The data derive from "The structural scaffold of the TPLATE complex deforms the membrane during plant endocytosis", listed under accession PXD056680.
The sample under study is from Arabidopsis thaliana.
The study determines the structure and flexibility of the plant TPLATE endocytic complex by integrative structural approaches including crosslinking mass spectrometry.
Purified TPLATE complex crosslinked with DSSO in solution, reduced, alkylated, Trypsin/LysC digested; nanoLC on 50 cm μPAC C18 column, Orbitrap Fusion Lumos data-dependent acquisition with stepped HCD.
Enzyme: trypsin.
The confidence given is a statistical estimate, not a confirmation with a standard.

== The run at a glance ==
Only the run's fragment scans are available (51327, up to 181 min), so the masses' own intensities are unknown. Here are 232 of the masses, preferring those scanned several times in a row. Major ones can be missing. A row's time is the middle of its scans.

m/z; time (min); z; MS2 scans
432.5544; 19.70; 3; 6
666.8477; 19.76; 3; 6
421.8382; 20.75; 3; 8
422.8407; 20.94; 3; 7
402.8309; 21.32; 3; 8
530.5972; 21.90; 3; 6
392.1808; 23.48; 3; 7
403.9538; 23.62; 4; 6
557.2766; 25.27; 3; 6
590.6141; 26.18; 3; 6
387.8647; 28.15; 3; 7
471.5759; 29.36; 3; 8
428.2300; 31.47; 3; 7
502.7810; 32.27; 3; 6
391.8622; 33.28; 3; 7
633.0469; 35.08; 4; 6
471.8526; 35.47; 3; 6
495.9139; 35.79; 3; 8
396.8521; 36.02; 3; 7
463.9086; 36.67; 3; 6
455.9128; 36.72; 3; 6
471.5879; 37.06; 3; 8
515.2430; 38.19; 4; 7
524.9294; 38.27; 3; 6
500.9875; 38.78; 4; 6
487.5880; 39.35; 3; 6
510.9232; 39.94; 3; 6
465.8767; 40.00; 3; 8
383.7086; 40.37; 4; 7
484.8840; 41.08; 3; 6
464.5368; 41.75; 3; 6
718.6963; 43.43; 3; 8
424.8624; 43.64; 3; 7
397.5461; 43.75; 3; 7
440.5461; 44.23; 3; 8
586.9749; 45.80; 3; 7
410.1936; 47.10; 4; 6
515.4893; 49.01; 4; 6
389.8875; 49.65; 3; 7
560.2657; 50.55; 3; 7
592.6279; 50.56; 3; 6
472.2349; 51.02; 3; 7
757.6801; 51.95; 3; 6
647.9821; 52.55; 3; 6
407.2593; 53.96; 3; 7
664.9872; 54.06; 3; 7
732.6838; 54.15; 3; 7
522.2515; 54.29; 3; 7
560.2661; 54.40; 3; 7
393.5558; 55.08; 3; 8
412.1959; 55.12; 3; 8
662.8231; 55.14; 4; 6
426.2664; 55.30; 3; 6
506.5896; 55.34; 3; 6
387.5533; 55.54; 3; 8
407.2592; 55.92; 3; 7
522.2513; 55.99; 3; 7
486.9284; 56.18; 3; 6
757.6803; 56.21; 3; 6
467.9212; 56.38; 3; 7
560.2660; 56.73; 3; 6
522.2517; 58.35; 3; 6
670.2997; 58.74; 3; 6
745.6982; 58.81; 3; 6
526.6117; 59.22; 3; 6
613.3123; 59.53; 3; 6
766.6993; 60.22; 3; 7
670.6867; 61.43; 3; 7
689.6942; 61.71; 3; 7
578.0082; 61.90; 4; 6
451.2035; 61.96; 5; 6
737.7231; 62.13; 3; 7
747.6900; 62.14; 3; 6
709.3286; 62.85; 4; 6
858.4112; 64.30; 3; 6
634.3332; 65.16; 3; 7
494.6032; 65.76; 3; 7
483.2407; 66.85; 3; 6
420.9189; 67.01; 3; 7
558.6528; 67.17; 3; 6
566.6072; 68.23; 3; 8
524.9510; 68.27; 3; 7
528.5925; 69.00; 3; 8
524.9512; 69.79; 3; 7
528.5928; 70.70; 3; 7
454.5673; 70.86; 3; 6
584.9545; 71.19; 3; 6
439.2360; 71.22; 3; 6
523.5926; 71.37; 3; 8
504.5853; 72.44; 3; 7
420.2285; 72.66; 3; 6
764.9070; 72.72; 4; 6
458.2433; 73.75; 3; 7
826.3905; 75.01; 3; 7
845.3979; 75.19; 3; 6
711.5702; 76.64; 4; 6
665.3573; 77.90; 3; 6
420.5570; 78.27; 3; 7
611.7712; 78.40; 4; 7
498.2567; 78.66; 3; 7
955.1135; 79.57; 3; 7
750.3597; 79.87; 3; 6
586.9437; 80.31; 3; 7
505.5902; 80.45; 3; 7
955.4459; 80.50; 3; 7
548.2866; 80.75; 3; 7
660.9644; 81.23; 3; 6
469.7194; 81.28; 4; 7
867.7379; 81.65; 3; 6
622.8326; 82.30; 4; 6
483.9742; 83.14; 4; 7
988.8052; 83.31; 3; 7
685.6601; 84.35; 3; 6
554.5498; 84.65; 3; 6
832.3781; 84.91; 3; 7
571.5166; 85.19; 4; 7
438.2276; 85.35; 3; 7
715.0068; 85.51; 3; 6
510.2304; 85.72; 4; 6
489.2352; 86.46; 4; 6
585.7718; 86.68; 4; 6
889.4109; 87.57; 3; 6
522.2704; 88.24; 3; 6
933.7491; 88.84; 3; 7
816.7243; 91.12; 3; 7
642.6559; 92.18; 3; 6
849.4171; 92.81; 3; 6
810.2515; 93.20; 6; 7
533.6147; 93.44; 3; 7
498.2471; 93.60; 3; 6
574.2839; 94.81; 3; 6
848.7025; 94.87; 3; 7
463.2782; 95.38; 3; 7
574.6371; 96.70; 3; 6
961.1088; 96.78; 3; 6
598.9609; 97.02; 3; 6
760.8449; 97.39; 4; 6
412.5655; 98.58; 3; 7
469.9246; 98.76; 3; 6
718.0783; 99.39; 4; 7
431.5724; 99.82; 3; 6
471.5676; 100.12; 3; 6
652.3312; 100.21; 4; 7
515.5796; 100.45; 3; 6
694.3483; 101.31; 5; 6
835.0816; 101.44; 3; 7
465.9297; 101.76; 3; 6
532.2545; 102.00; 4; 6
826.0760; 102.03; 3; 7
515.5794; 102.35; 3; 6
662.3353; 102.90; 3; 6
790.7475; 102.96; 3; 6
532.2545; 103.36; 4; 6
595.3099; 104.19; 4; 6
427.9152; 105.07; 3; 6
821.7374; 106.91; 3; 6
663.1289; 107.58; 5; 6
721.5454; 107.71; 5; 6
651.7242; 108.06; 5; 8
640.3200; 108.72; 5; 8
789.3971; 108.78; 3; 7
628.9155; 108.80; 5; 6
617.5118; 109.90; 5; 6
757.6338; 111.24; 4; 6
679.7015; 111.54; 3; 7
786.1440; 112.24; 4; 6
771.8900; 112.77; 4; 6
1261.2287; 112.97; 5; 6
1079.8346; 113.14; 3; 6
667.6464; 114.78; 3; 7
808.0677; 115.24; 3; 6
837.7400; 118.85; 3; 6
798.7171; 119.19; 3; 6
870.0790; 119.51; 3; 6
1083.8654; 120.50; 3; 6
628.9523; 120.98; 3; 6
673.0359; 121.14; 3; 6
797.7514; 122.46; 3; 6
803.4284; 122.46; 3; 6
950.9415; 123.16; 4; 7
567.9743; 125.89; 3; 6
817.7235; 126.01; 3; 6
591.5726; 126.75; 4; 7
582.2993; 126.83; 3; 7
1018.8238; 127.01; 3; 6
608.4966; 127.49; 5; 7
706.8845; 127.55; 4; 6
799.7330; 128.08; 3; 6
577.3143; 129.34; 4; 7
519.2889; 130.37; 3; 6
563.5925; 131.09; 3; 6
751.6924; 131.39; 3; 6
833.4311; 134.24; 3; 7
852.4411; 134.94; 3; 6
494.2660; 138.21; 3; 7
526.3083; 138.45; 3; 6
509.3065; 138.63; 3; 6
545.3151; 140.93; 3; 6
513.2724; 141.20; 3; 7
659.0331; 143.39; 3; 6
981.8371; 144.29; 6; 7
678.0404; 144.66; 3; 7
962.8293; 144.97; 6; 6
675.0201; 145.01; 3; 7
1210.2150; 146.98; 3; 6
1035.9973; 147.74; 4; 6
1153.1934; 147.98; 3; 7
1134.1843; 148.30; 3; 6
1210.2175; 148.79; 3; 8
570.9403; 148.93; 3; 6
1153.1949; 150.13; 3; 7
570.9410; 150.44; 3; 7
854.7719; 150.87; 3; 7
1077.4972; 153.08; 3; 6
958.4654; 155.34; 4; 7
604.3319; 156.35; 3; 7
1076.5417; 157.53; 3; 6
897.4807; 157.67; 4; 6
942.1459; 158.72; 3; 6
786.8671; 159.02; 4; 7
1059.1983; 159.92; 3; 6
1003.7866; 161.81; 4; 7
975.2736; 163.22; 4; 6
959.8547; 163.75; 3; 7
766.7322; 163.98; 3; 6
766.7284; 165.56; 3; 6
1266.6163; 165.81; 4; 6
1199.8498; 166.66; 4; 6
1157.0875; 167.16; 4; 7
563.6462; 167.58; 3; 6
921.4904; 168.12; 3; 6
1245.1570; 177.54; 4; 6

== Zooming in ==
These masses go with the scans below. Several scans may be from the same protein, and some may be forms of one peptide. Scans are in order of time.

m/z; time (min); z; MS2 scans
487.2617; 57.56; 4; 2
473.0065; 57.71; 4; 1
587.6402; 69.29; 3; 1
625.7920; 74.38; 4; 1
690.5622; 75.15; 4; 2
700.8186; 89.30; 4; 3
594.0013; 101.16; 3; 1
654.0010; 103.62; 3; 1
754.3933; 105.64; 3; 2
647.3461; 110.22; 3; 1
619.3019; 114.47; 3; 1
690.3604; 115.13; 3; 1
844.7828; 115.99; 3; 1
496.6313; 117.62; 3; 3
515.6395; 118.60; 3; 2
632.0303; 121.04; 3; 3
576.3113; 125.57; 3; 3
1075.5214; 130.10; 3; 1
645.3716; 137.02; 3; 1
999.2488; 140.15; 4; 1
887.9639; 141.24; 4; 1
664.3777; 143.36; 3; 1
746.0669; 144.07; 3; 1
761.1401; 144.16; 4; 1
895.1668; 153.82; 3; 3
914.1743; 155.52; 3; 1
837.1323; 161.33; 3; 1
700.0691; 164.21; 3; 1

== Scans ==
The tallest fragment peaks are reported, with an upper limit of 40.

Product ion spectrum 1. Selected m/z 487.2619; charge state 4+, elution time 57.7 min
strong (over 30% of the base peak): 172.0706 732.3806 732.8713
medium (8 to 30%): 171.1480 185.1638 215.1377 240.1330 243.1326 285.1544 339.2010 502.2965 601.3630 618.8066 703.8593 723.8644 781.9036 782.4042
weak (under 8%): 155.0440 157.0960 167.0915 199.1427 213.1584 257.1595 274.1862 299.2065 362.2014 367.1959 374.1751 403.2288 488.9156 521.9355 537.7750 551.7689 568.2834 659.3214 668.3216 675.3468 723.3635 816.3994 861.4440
Sequences that fit:
* GNLVVGGITYRPYH(cam)SQK [0.70]
Fragment matches:
- b2-NH3+, 155.0440
- int(VG), 157.0960
- int(VV-CO), 171.1480
- b2+, 172.0706
- int(LV-CO), 185.1638
- int(VV), 199.1427
- int(LV), 213.1584
- int(IT), 215.1377
- a3+, 257.1595
- b3+, 285.1544
- y3+, 362.2014
- b4-NH3+, 367.1959
- y8++, 568.2834
- y9++, 618.8066
- y10++, 675.3468
- y11++, 703.8593
- y12-H2O++, 723.3635
- y12-H2O++ iso1, 723.8644
- y13++, 781.9036
- y13++ iso1, 782.4042
- y6+, 816.3994

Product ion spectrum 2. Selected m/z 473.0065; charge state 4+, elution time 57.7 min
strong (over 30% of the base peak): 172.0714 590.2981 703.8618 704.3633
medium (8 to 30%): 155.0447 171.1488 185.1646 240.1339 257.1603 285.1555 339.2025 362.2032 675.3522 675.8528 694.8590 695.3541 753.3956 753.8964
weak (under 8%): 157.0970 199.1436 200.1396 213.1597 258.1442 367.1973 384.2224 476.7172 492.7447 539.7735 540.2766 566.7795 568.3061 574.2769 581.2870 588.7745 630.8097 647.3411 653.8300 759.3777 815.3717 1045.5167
Sequences that fit:
* GNLVVGGITYRPYHSQK [0.99]
Fragment matches:
- b2-NH3+, 155.0447
- int(VG), 157.0970
- int(VV-CO), 171.1488
- b2+, 172.0714
- int(LV-CO), 185.1646
- int(VV), 199.1436
- int(LV), 213.1597
- a3+, 257.1603
- y2-NH3+, 258.1442
- b3+, 285.1555
- y3+, 362.2032
- b4-NH3+, 367.1973
- b4+, 384.2224
- y8++, 539.7735
- y8++ iso1, 540.2766
- y9-H2O++, 581.2870
- y9++, 590.2981
- y11++, 675.3522
- y11++ iso1, 675.8528
- y12-H2O++, 694.8590
- y12-NH3++, 695.3541
- y12++, 703.8618
- y12++ iso1, 704.3633
- y13++, 753.3956
- y13++ iso1, 753.8964
- y6+, 759.3777

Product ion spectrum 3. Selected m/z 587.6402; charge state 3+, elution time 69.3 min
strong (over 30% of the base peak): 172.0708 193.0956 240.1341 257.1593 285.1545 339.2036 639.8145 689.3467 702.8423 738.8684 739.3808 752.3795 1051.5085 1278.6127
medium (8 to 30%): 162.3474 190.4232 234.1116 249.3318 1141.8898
Compared with scan 2, this peptide measures about 128.10 Da lighter. Shared peaks include scan 2's b2+ and b3+. Shifted by that mass, divided by the ion's charge: scan 2's y3+ to 234.1116 (y2+ here), y12++ to 639.8145 (y11++ here), y13++ to 689.3467 (y12++ here).
Sequences that fit:
* GNLVVGGITYRPYHSQ [0.90]
Fragment matches:
- b2+, 172.0708
- y2+, 234.1116
- a3+, 257.1593
- b3+, 285.1545
- y11++, 639.8145
- y12++, 689.3467
- y8+, 1051.5085
- y11+, 1278.6127

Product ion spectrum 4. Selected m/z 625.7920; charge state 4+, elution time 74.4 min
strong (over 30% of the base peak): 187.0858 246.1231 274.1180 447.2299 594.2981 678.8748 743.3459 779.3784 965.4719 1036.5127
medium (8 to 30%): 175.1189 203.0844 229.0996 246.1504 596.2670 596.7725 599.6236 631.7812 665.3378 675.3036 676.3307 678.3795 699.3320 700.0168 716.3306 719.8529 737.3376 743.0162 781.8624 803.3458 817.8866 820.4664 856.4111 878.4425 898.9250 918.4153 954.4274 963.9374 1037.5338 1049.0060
Sequences that fit:
* SWMAVESHAAEHQASVNAFSNAR [0.99]
Fragment matches:
- y1+, 175.1189
- int(MA), 203.0844
- a2+, 246.1231
- b2+, 274.1180
- y4+, 447.2299
- y5+, 594.2981
- y17+++, 599.6236
- y6+, 665.3378
- y20+++, 699.3320
- y21+++, 743.0162
- y21+++ iso1, 743.3459
- y7+, 779.3784
- b15-NH3++, 803.3458
- y8+, 878.4425
- y17++, 898.9250
- b17++, 918.4153
- y18-H2O++, 954.4274
- y9+, 965.4719
- y10+, 1036.5127

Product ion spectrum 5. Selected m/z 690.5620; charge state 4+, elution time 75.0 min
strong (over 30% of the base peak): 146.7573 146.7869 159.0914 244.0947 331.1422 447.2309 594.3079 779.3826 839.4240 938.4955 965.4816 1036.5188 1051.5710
Relative to scan 4, this peptide measures about 259.08 Da heavier. Recurring here: that scan's y4+, y5+, y7+, y9+ and y10+.
Sequences that fit:
* GADSWM(ox)AVESHAAEHQASVNAFSNAR [0.55]
Fragment matches:
- imm W, 159.0914
- b3+, 244.0947
- y4+, 447.2309
- y5+, 594.3079
- y7+, 779.3826
- y9+, 965.4816
- y10+, 1036.5188

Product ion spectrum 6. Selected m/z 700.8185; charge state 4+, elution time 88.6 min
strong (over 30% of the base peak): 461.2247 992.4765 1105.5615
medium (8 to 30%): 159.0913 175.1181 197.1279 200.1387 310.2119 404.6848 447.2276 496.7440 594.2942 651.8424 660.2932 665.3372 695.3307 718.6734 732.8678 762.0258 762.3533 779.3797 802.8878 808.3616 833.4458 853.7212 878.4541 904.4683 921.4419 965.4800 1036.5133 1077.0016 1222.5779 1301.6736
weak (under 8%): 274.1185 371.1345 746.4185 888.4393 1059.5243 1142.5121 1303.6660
Sequences that fit:
* GADSWMAVESH(cam)AAEHQASVNAFSNAR [0.15]
* GADSWMAVESHAAEH(cam)QASVNAFSNAR [0.15]
Too few site-determining ions to place the modification firmly.
Fragment matches (best match):
- imm W, 159.0913
- y1+, 175.1181
- y4+, 447.2276
- y5+, 594.2942
- y6+, 665.3372
- y21+++, 762.0258
- y7-NH3+, 762.3533
- y7+, 779.3797
- y8+, 878.4541
- y9+, 965.4800
- y10+, 1036.5133
- y20++, 1077.0016
- y21++, 1142.5121

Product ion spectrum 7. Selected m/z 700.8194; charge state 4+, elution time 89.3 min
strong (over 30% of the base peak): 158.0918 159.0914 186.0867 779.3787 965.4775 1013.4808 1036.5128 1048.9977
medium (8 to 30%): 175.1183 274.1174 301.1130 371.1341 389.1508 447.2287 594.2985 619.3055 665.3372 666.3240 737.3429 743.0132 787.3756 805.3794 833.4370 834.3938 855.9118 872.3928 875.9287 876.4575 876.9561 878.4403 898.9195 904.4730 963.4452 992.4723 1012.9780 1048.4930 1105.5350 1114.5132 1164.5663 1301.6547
Relative to scan 4, the neutral mass is about 300.11 Da heavier. Recurring here: scan 4's y5+, y6+, y7+, y8+, y9+, y10+, y17++ and y21+++.
Sequences that fit:
* (cam)-GADSWMAVESHAAEHQASVNAFSNAR [0.65]
Fragment matches:
- a2+, 158.0918
- imm W, 159.0914
- y1+, 175.1183
- b2+, 186.0867
- int(SW), 274.1174
- b3+, 301.1130
- y4+, 447.2287
- y5+, 594.2985
- y6+, 665.3372
- y21+++, 743.0132
- y7+, 779.3787
- y24+++, 872.3928
- y8+, 878.4403
- y17++, 898.9195
- y18++, 963.4452
- y9+, 965.4775
- y19++, 1012.9780
- y19++ iso1, 1013.4808
- y10+, 1036.5128
- y20++, 1048.4930
- y20++ iso1, 1048.9977
- y11+, 1164.5663

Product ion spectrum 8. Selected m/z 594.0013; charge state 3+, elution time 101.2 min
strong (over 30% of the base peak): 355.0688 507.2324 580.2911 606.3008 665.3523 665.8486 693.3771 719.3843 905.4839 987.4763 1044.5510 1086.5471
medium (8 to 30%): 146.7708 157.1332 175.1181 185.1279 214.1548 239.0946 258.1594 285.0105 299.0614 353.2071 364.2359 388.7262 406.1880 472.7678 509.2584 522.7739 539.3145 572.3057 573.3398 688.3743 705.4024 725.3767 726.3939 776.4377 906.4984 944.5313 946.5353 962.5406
Sequences that fit:
* IHIVNQAVSVIVTAC(cam)R [0.99]
Fragment matches:
- y1+, 175.1181
- b6++, 353.2071
- b3+, 364.2359
- b7++, 388.7262
- y3+, 406.1880
- b9-H2O++, 472.7678
- y4+, 507.2324
- y5+, 606.3008
- b6-NH3+, 688.3743
- b6+, 705.4024
- y6+, 719.3843
- b7+, 776.4377
- y8+, 905.4839
- b9-H2O+, 944.5313
- b9+, 962.5406

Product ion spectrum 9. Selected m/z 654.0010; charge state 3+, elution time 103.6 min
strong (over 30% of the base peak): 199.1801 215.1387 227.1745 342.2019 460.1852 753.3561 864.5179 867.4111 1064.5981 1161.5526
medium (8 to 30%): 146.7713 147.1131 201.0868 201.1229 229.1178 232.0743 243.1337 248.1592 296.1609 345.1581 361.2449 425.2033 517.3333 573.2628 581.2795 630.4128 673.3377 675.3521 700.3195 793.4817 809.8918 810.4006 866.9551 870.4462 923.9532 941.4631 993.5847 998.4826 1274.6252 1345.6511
Sequences that fit:
* LLDIC(cam)AIYGHENAELTK [0.99]
Fragment matches:
- y1+, 147.1131
- a2+, 199.1801
- int(AE), 201.0868
- int(LD-CO), 201.1229
- int(LT), 215.1387
- b2+, 227.1745
- int(LD), 229.1178
- int(C(cam)A), 232.0743
- int(EL), 243.1337
- y2+, 248.1592
- b3+, 342.2019
- int(IC(cam)A), 345.1581
- y3+, 361.2449
- int(DIC(cam)A), 460.1852
- y10++, 581.2795
- y12++, 673.3377
- y13++, 753.3561
- y14++, 809.8918
- y14++ iso1, 810.4006
- y15++, 867.4111
- y16++, 923.9532
- y8+, 941.4631
- y9+, 998.4826
- y10+, 1161.5526
- y11+, 1274.6252
- y12+, 1345.6511

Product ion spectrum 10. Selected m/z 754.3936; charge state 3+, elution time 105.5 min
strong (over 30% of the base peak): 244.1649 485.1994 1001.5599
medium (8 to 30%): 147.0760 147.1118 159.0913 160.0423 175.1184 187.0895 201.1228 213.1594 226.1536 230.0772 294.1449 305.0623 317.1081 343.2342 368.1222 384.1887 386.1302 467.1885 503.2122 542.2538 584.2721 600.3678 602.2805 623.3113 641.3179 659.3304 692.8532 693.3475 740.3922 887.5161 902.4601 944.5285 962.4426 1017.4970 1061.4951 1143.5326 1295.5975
Sequences that fit:
* DGGSSVVGTGVSGTVGGSSISGLVPK [0.90]
Fragment matches:
- y1+, 147.1118
- int(TV), 201.1228
- int(LV), 213.1594
- y2-H2O+, 226.1536
- b3+, 230.0772
- y2+, 244.1649
- b4+, 317.1081
- y3+, 343.2342
- b5-H2O+, 386.1302
- b6-H2O+, 485.1994
- b6+, 503.2122
- b7-H2O+, 584.2721
- y6+, 600.3678
- b7+, 602.2805
- y9+, 887.5161
- y10+, 944.5285
- y11+, 1001.5599
- b14-H2O+, 1143.5326

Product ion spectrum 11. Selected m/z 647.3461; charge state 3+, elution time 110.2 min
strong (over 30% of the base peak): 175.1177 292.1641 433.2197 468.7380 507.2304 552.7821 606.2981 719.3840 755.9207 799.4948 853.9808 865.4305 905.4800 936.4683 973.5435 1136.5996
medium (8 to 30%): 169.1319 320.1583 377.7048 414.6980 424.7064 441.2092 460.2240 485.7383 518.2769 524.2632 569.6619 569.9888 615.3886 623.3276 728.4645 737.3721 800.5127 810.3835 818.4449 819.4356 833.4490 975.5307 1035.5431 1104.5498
Relative to scan 8, this peptide measures about 160.03 Da heavier. Shared peaks include scan 8's y1+, y4+, y5+, y6+ and y8+. Shifted by that mass, divided by the ion's charge: scan 8's b3+ to 524.2632 (b4+ here), b6+ to 865.4305 (b7+ here), b6++ to 433.2197 (b7++ here), b7+ to 936.4683 (b8+ here), b7++ to 468.7380 (b8++ here).
Sequences that fit:
* C(cam)IHIVNQAVSVIVTAC(cam)R [0.99]
Fragment matches:
- y1+, 175.1177
- b7-NH3++, 424.7064
- b7++, 433.2197
- b8-NH3++, 460.2240
- b8++, 468.7380
- y4+, 507.2304
- b9++, 518.2769
- b4+, 524.2632
- b10-H2O++, 552.7821
- y5+, 606.2981
- b5+, 623.3276
- y6+, 719.3840
- b6+, 737.3721
- y7+, 818.4449
- b7+, 865.4305
- y8+, 905.4800
- b8+, 936.4683
- b9+, 1035.5431
- b10-H2O+, 1104.5498

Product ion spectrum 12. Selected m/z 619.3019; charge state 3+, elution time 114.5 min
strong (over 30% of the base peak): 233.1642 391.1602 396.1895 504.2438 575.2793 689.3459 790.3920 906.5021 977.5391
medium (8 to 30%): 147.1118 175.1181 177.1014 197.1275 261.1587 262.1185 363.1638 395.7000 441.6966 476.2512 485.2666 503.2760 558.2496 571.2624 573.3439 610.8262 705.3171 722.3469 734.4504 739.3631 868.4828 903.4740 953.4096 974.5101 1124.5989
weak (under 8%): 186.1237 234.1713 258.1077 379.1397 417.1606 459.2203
Sequences that fit:
* (cam)-FGEIAFC(cam)AITADEQVK [0.75]
Fragment matches:
- y1+, 147.1118
- a1+, 177.1014
- int(EQ), 258.1077
- b2+, 262.1185
- a3+, 363.1638
- int(AFC(cam)), 379.1397
- b3+, 391.1602
- y7++, 395.7000
- int(TADE), 417.1606
- a4+, 476.2512
- y4-H2O+, 485.2666
- y4+, 503.2760
- b4+, 504.2438
- b5+, 575.2793
- y6+, 689.3459
- b6+, 722.3469
- y7+, 790.3920
- y8+, 903.4740
- b8+, 953.4096
- y9+, 974.5101

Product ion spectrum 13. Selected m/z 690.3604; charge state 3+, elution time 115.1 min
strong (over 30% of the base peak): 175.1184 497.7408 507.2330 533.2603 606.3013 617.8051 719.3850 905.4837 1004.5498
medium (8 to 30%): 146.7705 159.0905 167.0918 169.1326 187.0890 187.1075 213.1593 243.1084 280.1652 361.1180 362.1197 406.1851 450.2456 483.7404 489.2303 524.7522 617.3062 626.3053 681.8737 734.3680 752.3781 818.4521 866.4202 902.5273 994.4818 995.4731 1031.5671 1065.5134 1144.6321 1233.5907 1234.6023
Relative to scan 11, this peptide measures about 129.04 Da heavier. Recurring here: scan 11's y1+, y4+, y5+, y6+, y7+ and y8+. Moved by the same mass, divided by the ion's charge: that scan's b5+ to 752.3781 (b6+ here), b6+ to 866.4202 (b7+ here), b7+ to 994.4818 (b8+ here), b7++ to 497.7408 (b8++ here), b8+ to 1065.5134 (b9+ here).
Sequences that fit:
* EC(cam)IHIVNQAVSVIVTAC(cam)R [0.99]
Fragment matches:
- y1+, 175.1184
- int(VS), 187.1075
- int(IV), 213.1593
- int(NQ), 243.1084
- y3+, 406.1851
- b8++, 497.7408
- y4+, 507.2330
- b9++, 533.2603
- y5+, 606.3013
- b11-H2O++, 617.3062
- b11-H2O++ iso1, 617.8051
- b11++, 626.3053
- y6+, 719.3850
- b6-H2O+, 734.3680
- b6+, 752.3781
- y7+, 818.4521
- b7+, 866.4202
- y8+, 905.4837
- b8+, 994.4818
- y9+, 1004.5498
- b9+, 1065.5134
- b11-H2O+, 1233.5907

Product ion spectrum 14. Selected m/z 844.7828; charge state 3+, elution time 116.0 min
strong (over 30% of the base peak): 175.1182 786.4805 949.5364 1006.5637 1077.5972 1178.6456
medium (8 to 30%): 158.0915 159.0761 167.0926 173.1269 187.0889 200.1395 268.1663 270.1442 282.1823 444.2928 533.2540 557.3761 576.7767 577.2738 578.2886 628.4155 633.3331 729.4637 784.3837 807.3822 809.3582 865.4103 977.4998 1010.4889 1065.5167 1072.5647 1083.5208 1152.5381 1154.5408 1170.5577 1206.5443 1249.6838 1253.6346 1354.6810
Sequences that fit:
* LSVLTHC(cam)NTGSLATAGYGTALGVIR [0.99]
Fragment matches:
- y1-NH3+, 158.0915
- int(TG), 159.0761
- a2+, 173.1269
- y1+, 175.1182
- b3-H2O+, 282.1823
- y4+, 444.2928
- b10-H2O++, 533.2540
- y5+, 557.3761
- b11-H2O++, 576.7767
- b11-NH3++, 577.2738
- y6+, 628.4155
- y7+, 729.4637
- y8+, 786.4805
- b17-NH3++, 865.4103
- y9+, 949.5364
- y10+, 1006.5637
- b10-H2O+, 1065.5167
- y11+, 1077.5972
- b10+, 1083.5208
- b11-H2O+, 1152.5381
- b11+, 1170.5577
- y12+, 1178.6456
- y13+, 1249.6838
- b13+, 1354.6810

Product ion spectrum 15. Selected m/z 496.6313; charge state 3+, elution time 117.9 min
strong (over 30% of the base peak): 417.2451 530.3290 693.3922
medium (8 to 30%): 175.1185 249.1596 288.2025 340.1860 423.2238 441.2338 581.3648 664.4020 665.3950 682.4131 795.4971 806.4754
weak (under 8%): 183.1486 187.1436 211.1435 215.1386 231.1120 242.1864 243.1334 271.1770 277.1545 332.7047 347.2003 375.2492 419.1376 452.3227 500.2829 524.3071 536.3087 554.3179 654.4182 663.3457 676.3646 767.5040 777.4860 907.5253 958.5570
Sequences that fit:
* KLPLETIYLEIR [0.99]
Fragment matches:
- y1+, 175.1185
- int(LP-CO), 183.1486
- int(TI-CO), 187.1436
- int(LP), 211.1435
- int(TI), 215.1386
- b2+, 242.1864
- int(LE), 243.1334
- int(IY-CO), 249.1596
- y2-NH3+, 271.1770
- int(IY), 277.1545
- y2+, 288.2025
- b6-H2O++, 332.7047
- int(PLE), 340.1860
- y5++, 347.2003
- y3+, 417.2451
- int(PLET), 441.2338
- b4+, 452.3227
- y4+, 530.3290
- int(PLETI), 554.3179
- b5+, 581.3648
- a6+, 654.4182
- b6-H2O+, 664.4020
- y5-NH3+, 676.3646
- b6+, 682.4131
- y5+, 693.3922
- a7+, 767.5040
- b7-H2O+, 777.4860
- b7+, 795.4971
- y6+, 806.4754
- y7+, 907.5253
- b8+, 958.5570

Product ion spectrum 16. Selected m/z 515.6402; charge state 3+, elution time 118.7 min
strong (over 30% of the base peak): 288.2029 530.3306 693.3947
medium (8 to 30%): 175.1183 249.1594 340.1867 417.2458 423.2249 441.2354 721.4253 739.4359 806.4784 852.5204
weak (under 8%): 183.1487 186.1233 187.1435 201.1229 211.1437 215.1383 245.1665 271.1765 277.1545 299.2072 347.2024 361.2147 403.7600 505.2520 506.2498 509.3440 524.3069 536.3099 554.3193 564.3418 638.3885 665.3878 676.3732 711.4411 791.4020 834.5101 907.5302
Compared with scan 15, the neutral mass is about 57.03 Da heavier. Shared peaks include that scan's y1+, y2+, y3+, y4+, y5+, y5++, y6+ and y7+. Shifted by that mass: scan 15's b2+ to 299.2072, b4+ to 509.3440, b5+ to 638.3885, b6+ to 739.4359, b7+ to 852.5204.
Sequences that fit:
* (cam)-KLPLETIYLEIR [0.80]
* K(cam)LPLETIYLEIR [0.10]
Too few site-determining ions to place the modification firmly.
Fragment matches (best match):
- y1+, 175.1183
- int(LP-CO), 183.1487
- b1+, 186.1233
- int(TI-CO), 187.1435
- int(LP), 211.1437
- int(TI), 215.1383
- int(IY-CO), 249.1594
- y2-NH3+, 271.1765
- int(IY), 277.1545
- y2+, 288.2029
- b2+, 299.2072
- int(PLE), 340.1867
- y5++, 347.2024
- b6-H2O++, 361.2147
- y3+, 417.2458
- int(PLET), 441.2354
- b4+, 509.3440
- y4+, 530.3306
- int(PLETI), 554.3193
- b5+, 638.3885
- y5-NH3+, 676.3732
- y5+, 693.3947
- a6+, 711.4411
- b6-H2O+, 721.4253
- b6+, 739.4359
- y6+, 806.4784
- b7-H2O+, 834.5101
- b7+, 852.5204
- y7+, 907.5302

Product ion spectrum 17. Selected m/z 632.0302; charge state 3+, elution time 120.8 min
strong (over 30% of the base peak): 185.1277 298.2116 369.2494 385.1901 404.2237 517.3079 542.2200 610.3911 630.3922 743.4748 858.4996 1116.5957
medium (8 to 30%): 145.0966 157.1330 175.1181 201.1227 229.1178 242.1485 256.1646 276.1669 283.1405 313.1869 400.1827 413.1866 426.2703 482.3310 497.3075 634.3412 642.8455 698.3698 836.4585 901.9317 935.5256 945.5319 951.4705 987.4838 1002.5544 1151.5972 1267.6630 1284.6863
Sequences that fit:
* LALALQPANGSDILLQTR [0.99]
Fragment matches:
- a2+, 157.1330
- y1+, 175.1181
- b2+, 185.1277
- int(DI-CO), 201.1227
- int(DI), 229.1178
- int(LQ), 242.1485
- int(ALA), 256.1646
- y2+, 276.1669
- int(PAN), 283.1405
- b3+, 298.2116
- int(ALQ), 313.1869
- b4+, 369.2494
- y3+, 404.2237
- int(LALQ), 426.2703
- b5+, 482.3310
- y4+, 517.3079
- int(PANGSD), 542.2200
- b6+, 610.3911
- y5+, 630.3922
- y12++, 642.8455
- y6+, 743.4748
- y7+, 858.4996
- y8+, 945.5319
- y9+, 1002.5544
- y10+, 1116.5957
- b12+, 1151.5972
- y12-NH3+, 1267.6630
- y12+, 1284.6863

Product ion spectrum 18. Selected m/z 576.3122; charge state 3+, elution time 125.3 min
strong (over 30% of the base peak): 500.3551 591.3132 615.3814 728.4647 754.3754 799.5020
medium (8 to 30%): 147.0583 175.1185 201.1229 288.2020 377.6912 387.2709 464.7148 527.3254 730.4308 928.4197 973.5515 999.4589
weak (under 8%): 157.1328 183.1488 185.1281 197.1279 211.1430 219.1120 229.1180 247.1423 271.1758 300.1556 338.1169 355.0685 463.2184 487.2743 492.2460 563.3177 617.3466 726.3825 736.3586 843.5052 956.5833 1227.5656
Sequences that fit: no reliable match

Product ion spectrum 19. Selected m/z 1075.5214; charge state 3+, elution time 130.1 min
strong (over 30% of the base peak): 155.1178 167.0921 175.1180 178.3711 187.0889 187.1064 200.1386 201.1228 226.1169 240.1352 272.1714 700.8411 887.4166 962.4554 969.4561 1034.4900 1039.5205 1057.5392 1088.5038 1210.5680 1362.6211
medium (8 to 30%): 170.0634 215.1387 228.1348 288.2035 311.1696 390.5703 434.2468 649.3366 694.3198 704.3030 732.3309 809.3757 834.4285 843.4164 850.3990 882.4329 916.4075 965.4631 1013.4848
Sequences that fit: none found

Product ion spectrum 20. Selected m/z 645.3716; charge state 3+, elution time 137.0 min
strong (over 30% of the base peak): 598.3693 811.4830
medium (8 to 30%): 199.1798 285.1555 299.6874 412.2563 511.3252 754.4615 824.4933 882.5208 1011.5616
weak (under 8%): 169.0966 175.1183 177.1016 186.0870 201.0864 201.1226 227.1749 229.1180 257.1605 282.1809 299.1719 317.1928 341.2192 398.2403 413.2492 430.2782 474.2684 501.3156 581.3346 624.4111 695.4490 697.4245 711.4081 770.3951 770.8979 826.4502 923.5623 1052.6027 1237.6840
Sequences that fit:
* LINAVIAEVEAGGVPALAAR [0.99]
Fragment matches:
- int(PA), 169.0966
- y1+, 175.1183
- int(NA), 186.0870
- a2+, 199.1798
- int(AE), 201.0864
- int(EV-CO), 201.1226
- b2+, 227.1749
- int(EV), 229.1180
- int(PAL), 282.1809
- int(NAV), 285.1555
- int(INA), 299.1719
- y6++, 299.6874
- y3+, 317.1928
- b3+, 341.2192
- int(INAV), 398.2403
- b4+, 412.2563
- y4-NH3+, 413.2492
- y4+, 430.2782
- y5+, 501.3156
- b5+, 511.3252
- y6-NH3+, 581.3346
- y6+, 598.3693
- b6+, 624.4111
- b7+, 695.4490
- y8+, 754.4615
- y9+, 811.4830
- b8+, 824.4933
- y10+, 882.5208
- b9+, 923.5623
- y11+, 1011.5616
- b10+, 1052.6027
- b13+, 1237.6840

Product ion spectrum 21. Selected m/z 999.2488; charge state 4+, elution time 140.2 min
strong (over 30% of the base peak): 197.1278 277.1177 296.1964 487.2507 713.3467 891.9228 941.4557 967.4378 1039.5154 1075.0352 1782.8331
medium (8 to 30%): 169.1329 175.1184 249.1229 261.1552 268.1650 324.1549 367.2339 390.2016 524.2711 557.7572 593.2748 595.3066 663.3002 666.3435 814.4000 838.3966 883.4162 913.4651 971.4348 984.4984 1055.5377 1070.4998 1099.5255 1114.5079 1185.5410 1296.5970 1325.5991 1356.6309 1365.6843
Sequences that fit:
* FELPPETVAAGDEFAASLAPVVPESEQLKEEPEPENK [0.90]
Fragment matches:
- int(PV-CO), 169.1329
- int(PV), 197.1278
- a2+, 249.1229
- y2+, 261.1552
- int(APV), 268.1650
- b2+, 277.1177
- int(PVV), 296.1964
- int(PPE), 324.1549
- int(APVV), 367.2339
- b3+, 390.2016
- b4+, 487.2507
- int(PPETV), 524.2711
- int(PPETVA), 595.3066
- b6+, 713.3467
- b7+, 814.4000
- y15-NH3++, 883.4162
- y15++, 891.9228
- b8+, 913.4651
- y16++, 941.4557
- y8+, 971.4348
- b9+, 984.4984
- y18++, 1039.5154
- b10+, 1055.5377
- y19++, 1075.0352
- y9+, 1099.5255
- b13+, 1356.6309
- y15+, 1782.8331

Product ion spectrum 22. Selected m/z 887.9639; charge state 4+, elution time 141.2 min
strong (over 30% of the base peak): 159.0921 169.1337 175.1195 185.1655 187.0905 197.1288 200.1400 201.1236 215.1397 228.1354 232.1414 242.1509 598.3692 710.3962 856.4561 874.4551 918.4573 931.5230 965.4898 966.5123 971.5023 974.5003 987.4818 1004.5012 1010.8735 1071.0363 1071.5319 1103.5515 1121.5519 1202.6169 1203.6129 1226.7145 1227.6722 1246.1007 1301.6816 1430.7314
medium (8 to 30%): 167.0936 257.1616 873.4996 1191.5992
Sequences that fit: no peptide assigned

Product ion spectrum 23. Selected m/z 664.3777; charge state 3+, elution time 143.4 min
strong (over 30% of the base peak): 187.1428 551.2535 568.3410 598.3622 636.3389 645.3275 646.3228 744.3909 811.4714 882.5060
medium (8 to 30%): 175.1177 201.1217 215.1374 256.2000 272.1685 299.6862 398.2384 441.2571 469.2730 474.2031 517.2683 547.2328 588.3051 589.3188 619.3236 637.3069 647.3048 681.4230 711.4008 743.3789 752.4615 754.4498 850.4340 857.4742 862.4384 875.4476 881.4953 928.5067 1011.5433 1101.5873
Sequences that fit:
* (cam)-LINAVIAEVEAGGVPALAAR [0.35]
Fragment matches:
- y1+, 175.1177
- a2+, 256.2000
- y6++, 299.6862
- b3+, 398.2384
- b4+, 469.2730
- b5+, 568.3410
- y6+, 598.3622
- b6+, 681.4230
- b7+, 752.4615
- y8+, 754.4498
- y9+, 811.4714
- b8+, 881.4953
- y10+, 882.5060
- y11+, 1011.5433

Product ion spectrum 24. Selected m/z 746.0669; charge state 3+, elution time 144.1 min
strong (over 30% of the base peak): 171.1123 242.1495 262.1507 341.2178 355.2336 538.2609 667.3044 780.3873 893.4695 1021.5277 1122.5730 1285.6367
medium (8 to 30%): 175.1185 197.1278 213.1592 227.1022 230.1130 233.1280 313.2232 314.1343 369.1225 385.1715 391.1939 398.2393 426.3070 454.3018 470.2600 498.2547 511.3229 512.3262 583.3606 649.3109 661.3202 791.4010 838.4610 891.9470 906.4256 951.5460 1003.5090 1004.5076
Sequences that fit:
* VAAVLPESALYTQLLEFESR [0.99]
Fragment matches:
- b2+, 171.1123
- y1+, 175.1185
- int(VL), 213.1592
- int(PE), 227.1022
- int(TQ), 230.1130
- b3+, 242.1495
- y2+, 262.1507
- a4+, 313.2232
- int(PES), 314.1343
- b4+, 341.2178
- int(QLL), 355.2336
- int(PESA), 385.1715
- y3+, 391.1939
- a5+, 426.3070
- b5+, 454.3018
- int(PESAL), 498.2547
- y4+, 538.2609
- int(PESALY), 661.3202
- y5+, 667.3044
- y6+, 780.3873
- b9+, 838.4610
- y15++, 891.9470
- y7+, 893.4695
- b10+, 951.5460
- y8-H2O+, 1003.5090
- y8-NH3+, 1004.5076
- y8+, 1021.5277
- y9+, 1122.5730
- y10+, 1285.6367

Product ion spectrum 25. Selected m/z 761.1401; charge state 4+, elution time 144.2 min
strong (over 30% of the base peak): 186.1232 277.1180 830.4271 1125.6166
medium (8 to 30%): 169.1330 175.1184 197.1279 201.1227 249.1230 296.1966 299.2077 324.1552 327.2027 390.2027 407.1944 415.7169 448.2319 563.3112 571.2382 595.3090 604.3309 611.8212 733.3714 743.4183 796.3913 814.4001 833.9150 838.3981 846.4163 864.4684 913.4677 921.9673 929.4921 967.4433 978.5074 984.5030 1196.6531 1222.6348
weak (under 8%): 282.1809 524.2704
Compared with scan 21, the neutral mass is about 952.43 Da lighter. Recurring here: scan 21's b2+, b3+, b7+, b8+ and b9+. Moved by the same mass, divided by the ion's charge: scan 21's y18++ to 563.3112 (y10++ here).
Sequences that fit:
* FELPPETVAAGDEFAASLAPVVPESEQLK [0.90]
Fragment matches:
- int(PV-CO), 169.1330
- int(PV), 197.1279
- int(TV), 201.1227
- a2+, 249.1230
- b2+, 277.1180
- int(LAP), 282.1809
- int(PVV), 296.1966
- int(PPE), 324.1552
- b3+, 390.2027
- y7++, 415.7169
- int(PPETV), 524.2704
- y10++, 563.3112
- int(PESEQ), 571.2382
- int(PPETVA), 595.3090
- y5+, 604.3309
- y6+, 733.3714
- b7-H2O+, 796.3913
- b7+, 814.4001
- y7+, 830.4271
- b8+, 913.4677
- y8+, 929.4921
- b9+, 984.5030
- y10+, 1125.6166
- y11+, 1196.6531

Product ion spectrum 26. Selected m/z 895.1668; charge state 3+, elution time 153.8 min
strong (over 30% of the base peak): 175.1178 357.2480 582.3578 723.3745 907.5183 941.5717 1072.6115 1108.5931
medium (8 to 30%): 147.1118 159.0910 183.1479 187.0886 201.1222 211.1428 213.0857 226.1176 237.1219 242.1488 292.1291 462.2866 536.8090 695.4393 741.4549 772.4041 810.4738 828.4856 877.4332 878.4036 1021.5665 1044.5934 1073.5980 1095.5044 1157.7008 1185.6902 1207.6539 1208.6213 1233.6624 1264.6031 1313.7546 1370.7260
Sequences that fit:
* RISGTLLSLMIQYVSNPDLPQPLK [0.99]
Fragment matches:
- y1+, 147.1118
- int(LP-CO), 183.1479
- int(IS), 201.1222
- int(LP), 211.1428
- int(PD), 213.0857
- int(PQ), 226.1176
- int(IQ), 242.1488
- int(QY), 292.1291
- y3+, 357.2480
- b9-H2O++, 462.2866
- b10++, 536.8090
- y5+, 582.3578
- y6+, 695.4393
- b7+, 741.4549
- y7+, 810.4738
- b8+, 828.4856
- y8+, 907.5183
- b9+, 941.5717
- y9+, 1021.5665
- b10+, 1072.6115
- y10+, 1108.5931
- a11+, 1157.7008
- b11+, 1185.6902
- y11+, 1207.6539
- b12+, 1313.7546
- y12+, 1370.7260

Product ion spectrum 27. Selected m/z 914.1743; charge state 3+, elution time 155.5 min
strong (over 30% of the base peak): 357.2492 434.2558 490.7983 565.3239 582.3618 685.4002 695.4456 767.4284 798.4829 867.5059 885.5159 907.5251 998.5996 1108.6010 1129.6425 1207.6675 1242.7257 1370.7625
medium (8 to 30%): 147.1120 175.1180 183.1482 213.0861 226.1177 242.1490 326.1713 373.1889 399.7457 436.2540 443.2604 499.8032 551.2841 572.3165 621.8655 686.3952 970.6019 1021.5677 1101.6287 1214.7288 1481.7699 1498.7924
Against scan 26, this peptide measures about 57.02 Da heavier. Shared peaks include that scan's y1+, y3+, y5+, y6+, y8+, y9+, y10+ and y11+. Moved by the same mass, divided by the ion's charge: that scan's b7+ to 798.4829, b8+ to 885.5159, b9+ to 998.5996, b10+ to 1129.6425, b10++ to 565.3239.
Sequences that fit:
* (cam)-RISGTLLSLMIQYVSNPDLPQPLK [0.55]
Fragment matches:
- y1+, 147.1120
- int(PD), 213.0861
- int(PQ), 226.1177
- int(IQ), 242.1490
- int(PDL), 326.1713
- y3+, 357.2492
- int(MIQ), 373.1889
- b7++, 399.7457
- b8-H2O++, 434.2558
- int(LPQP), 436.2540
- b8++, 443.2604
- b9-H2O++, 490.7983
- b9++, 499.8032
- int(PDLPQ), 551.2841
- b10++, 565.3239
- b5+, 572.3165
- y5+, 582.3618
- b11++, 621.8655
- b6+, 685.4002
- y6+, 695.4456
- b13++, 767.4284
- b7+, 798.4829
- b8-H2O+, 867.5059
- b8+, 885.5159
- y8+, 907.5251
- a9+, 970.6019
- b9+, 998.5996
- y9+, 1021.5677
- y10+, 1108.6010
- b10+, 1129.6425
- y11+, 1207.6675
- a11+, 1214.7288
- b11+, 1242.7257
- precursor++, 1370.7625
- y13-NH3+, 1481.7699
- y13+, 1498.7924

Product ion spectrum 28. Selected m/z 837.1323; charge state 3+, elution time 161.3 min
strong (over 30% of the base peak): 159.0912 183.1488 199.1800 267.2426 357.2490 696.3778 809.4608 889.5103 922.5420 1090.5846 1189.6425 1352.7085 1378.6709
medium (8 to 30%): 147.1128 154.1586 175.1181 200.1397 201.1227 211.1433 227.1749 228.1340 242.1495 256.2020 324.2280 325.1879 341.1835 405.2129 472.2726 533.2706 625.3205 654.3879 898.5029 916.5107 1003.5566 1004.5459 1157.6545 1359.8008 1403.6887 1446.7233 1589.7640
Sequences that fit:
* ISGTLLSLMIQYVSNPD(-h2o)LPQPLK [0.35]
Fragment matches:
- y1+, 147.1128
- b2+, 201.1227
- b4-H2O+, 341.1835
- y3+, 357.2490
- int(IQY), 405.2129
- b5+, 472.2726
- int(PD(-h2o)LPQ), 533.2706
- b7-H2O+, 654.3879
- y8+, 889.5103
- b9-H2O+, 898.5029
- b9+, 916.5107
- y9+, 1003.5566
- y10+, 1090.5846
- b11+, 1157.6545
- y11+, 1189.6425
- y12+, 1352.7085

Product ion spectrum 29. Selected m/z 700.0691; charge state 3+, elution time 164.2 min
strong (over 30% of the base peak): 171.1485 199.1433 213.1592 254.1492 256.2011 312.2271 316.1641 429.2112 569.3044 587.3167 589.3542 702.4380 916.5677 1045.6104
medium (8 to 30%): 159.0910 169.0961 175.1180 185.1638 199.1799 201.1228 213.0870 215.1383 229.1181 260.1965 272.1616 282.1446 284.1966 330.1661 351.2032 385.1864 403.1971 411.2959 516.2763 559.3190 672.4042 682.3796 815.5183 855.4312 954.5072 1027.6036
Sequences that fit:
* VVLVIDEEGVETLLSELLK [0.99]
Fragment matches:
- a2+, 171.1485
- int(VL-CO), 185.1638
- b2+, 199.1433
- int(LS), 201.1228
- int(VL), 213.1592
- int(TL), 215.1383
- int(ID), 229.1181
- y2+, 260.1965
- b3+, 312.2271
- int(VET), 330.1661
- b4+, 411.2959
- y5+, 589.3542
- y6+, 702.4380
- y7+, 815.5183
- y8+, 916.5677
- b9+, 954.5072
- y9-H2O+, 1027.6036
- y9+, 1045.6104

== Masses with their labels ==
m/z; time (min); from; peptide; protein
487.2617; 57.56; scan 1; GNLVVGGITYRPYH(cam)SQK (uncertain); HAG1, if the peptide is right
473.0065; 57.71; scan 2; GNLVVGGITYRPYHSQK; HAG1
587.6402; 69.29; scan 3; GNLVVGGITYRPYHSQ; HAG1
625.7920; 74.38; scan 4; SWMAVESHAAEHQASVNAFSNAR; hypothetical protein (A0A178UDG0)
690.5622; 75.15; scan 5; GADSWM(ox)AVESHAAEHQASVNAFSNAR (uncertain); hypothetical protein (A0A178UDG0), if the peptide is right
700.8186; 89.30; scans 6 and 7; (cam)-GADSWMAVESHAAEHQASVNAFSNAR (uncertain); hypothetical protein (A0A178UDG0), if the peptide is right
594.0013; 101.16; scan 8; IHIVNQAVSVIVTAC(cam)R; hypothetical protein (A0A178UDG0)
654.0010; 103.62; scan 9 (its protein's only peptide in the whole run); LLDIC(cam)AIYGHENAELTK; hypothetical protein (A0A7G2DX04) (rests on one peptide)
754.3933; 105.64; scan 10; DGGSSVVGTGVSGTVGGSSISGLVPK; HAG1
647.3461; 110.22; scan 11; C(cam)IHIVNQAVSVIVTAC(cam)R; hypothetical protein (A0A178UDG0)
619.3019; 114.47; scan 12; (cam)-FGEIAFC(cam)AITADEQVK (uncertain); HAG1, if the peptide is right
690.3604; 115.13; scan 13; EC(cam)IHIVNQAVSVIVTAC(cam)R; hypothetical protein (A0A178UDG0)
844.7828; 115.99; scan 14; LSVLTHC(cam)NTGSLATAGYGTALGVIR; At2g05830
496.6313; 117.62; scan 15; KLPLETIYLEIR; At2g05830
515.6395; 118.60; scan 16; (cam)-KLPLETIYLEIR (site uncertain); At2g05830
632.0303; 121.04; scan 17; LALALQPANGSDILLQTR; hypothetical protein (A0A178UDG0)
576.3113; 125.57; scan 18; unassigned; -
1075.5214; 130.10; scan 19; unassigned; -
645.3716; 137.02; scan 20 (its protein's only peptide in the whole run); LINAVIAEVEAGGVPALAAR; hypothetical protein (A0A7G2DXR5) (rests on one peptide)
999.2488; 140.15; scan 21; FELPPETVAAGDEFAASLAPVVPESEQLKEEPEPENK; hypothetical protein (A0A178UDG0)
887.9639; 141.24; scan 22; unassigned; -
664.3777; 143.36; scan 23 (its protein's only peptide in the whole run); (cam)-LINAVIAEVEAGGVPALAAR (only a guess); hypothetical protein (A0A7G2DXR5), if the peptide is right (rests on one peptide)
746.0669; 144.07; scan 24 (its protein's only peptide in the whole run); VAAVLPESALYTQLLEFESR; SWP73A (rests on one peptide)
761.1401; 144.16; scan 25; FELPPETVAAGDEFAASLAPVVPESEQLK; hypothetical protein (A0A178UDG0)
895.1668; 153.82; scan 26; RISGTLLSLMIQYVSNPDLPQPLK; hypothetical protein (A0A178UDG0)
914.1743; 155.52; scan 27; (cam)-RISGTLLSLMIQYVSNPDLPQPLK (uncertain); hypothetical protein (A0A178UDG0), if the peptide is right
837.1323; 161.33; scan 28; ISGTLLSLMIQYVSNPD(-h2o)LPQPLK (only a guess); hypothetical protein (A0A178UDG0), if the peptide is right
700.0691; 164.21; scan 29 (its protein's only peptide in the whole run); VVLVIDEEGVETLLSELLK; ILA (rests on one peptide)

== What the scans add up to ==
- Scans 2, 3 and 10: 3 peptides of Histone acetyltransferase GCN5 (HAG1, Q9AR19). These scans cover residues 159-184 and 270-286 of its 568 residues. Scans 1 and 12 may belong here too.
- Scans 4, 8, 11, 13, 17, 21, 25 and 26: 8 peptides of hypothetical protein (AXX17_At5g56720, A0A178UDG0). These scans cover residues 4-21, 131-148, 211-270 and 516-539 of its 646 residues. Scans 5, 6, 7, 27 and 28 may belong here too.
- Scans 14, 15 and 16: 2 peptides of Methylthioribose-1-phosphate isomerase (At2g05830, Q9ZUG4). These scans cover residues 26-37 and 167-191 of its 374 residues.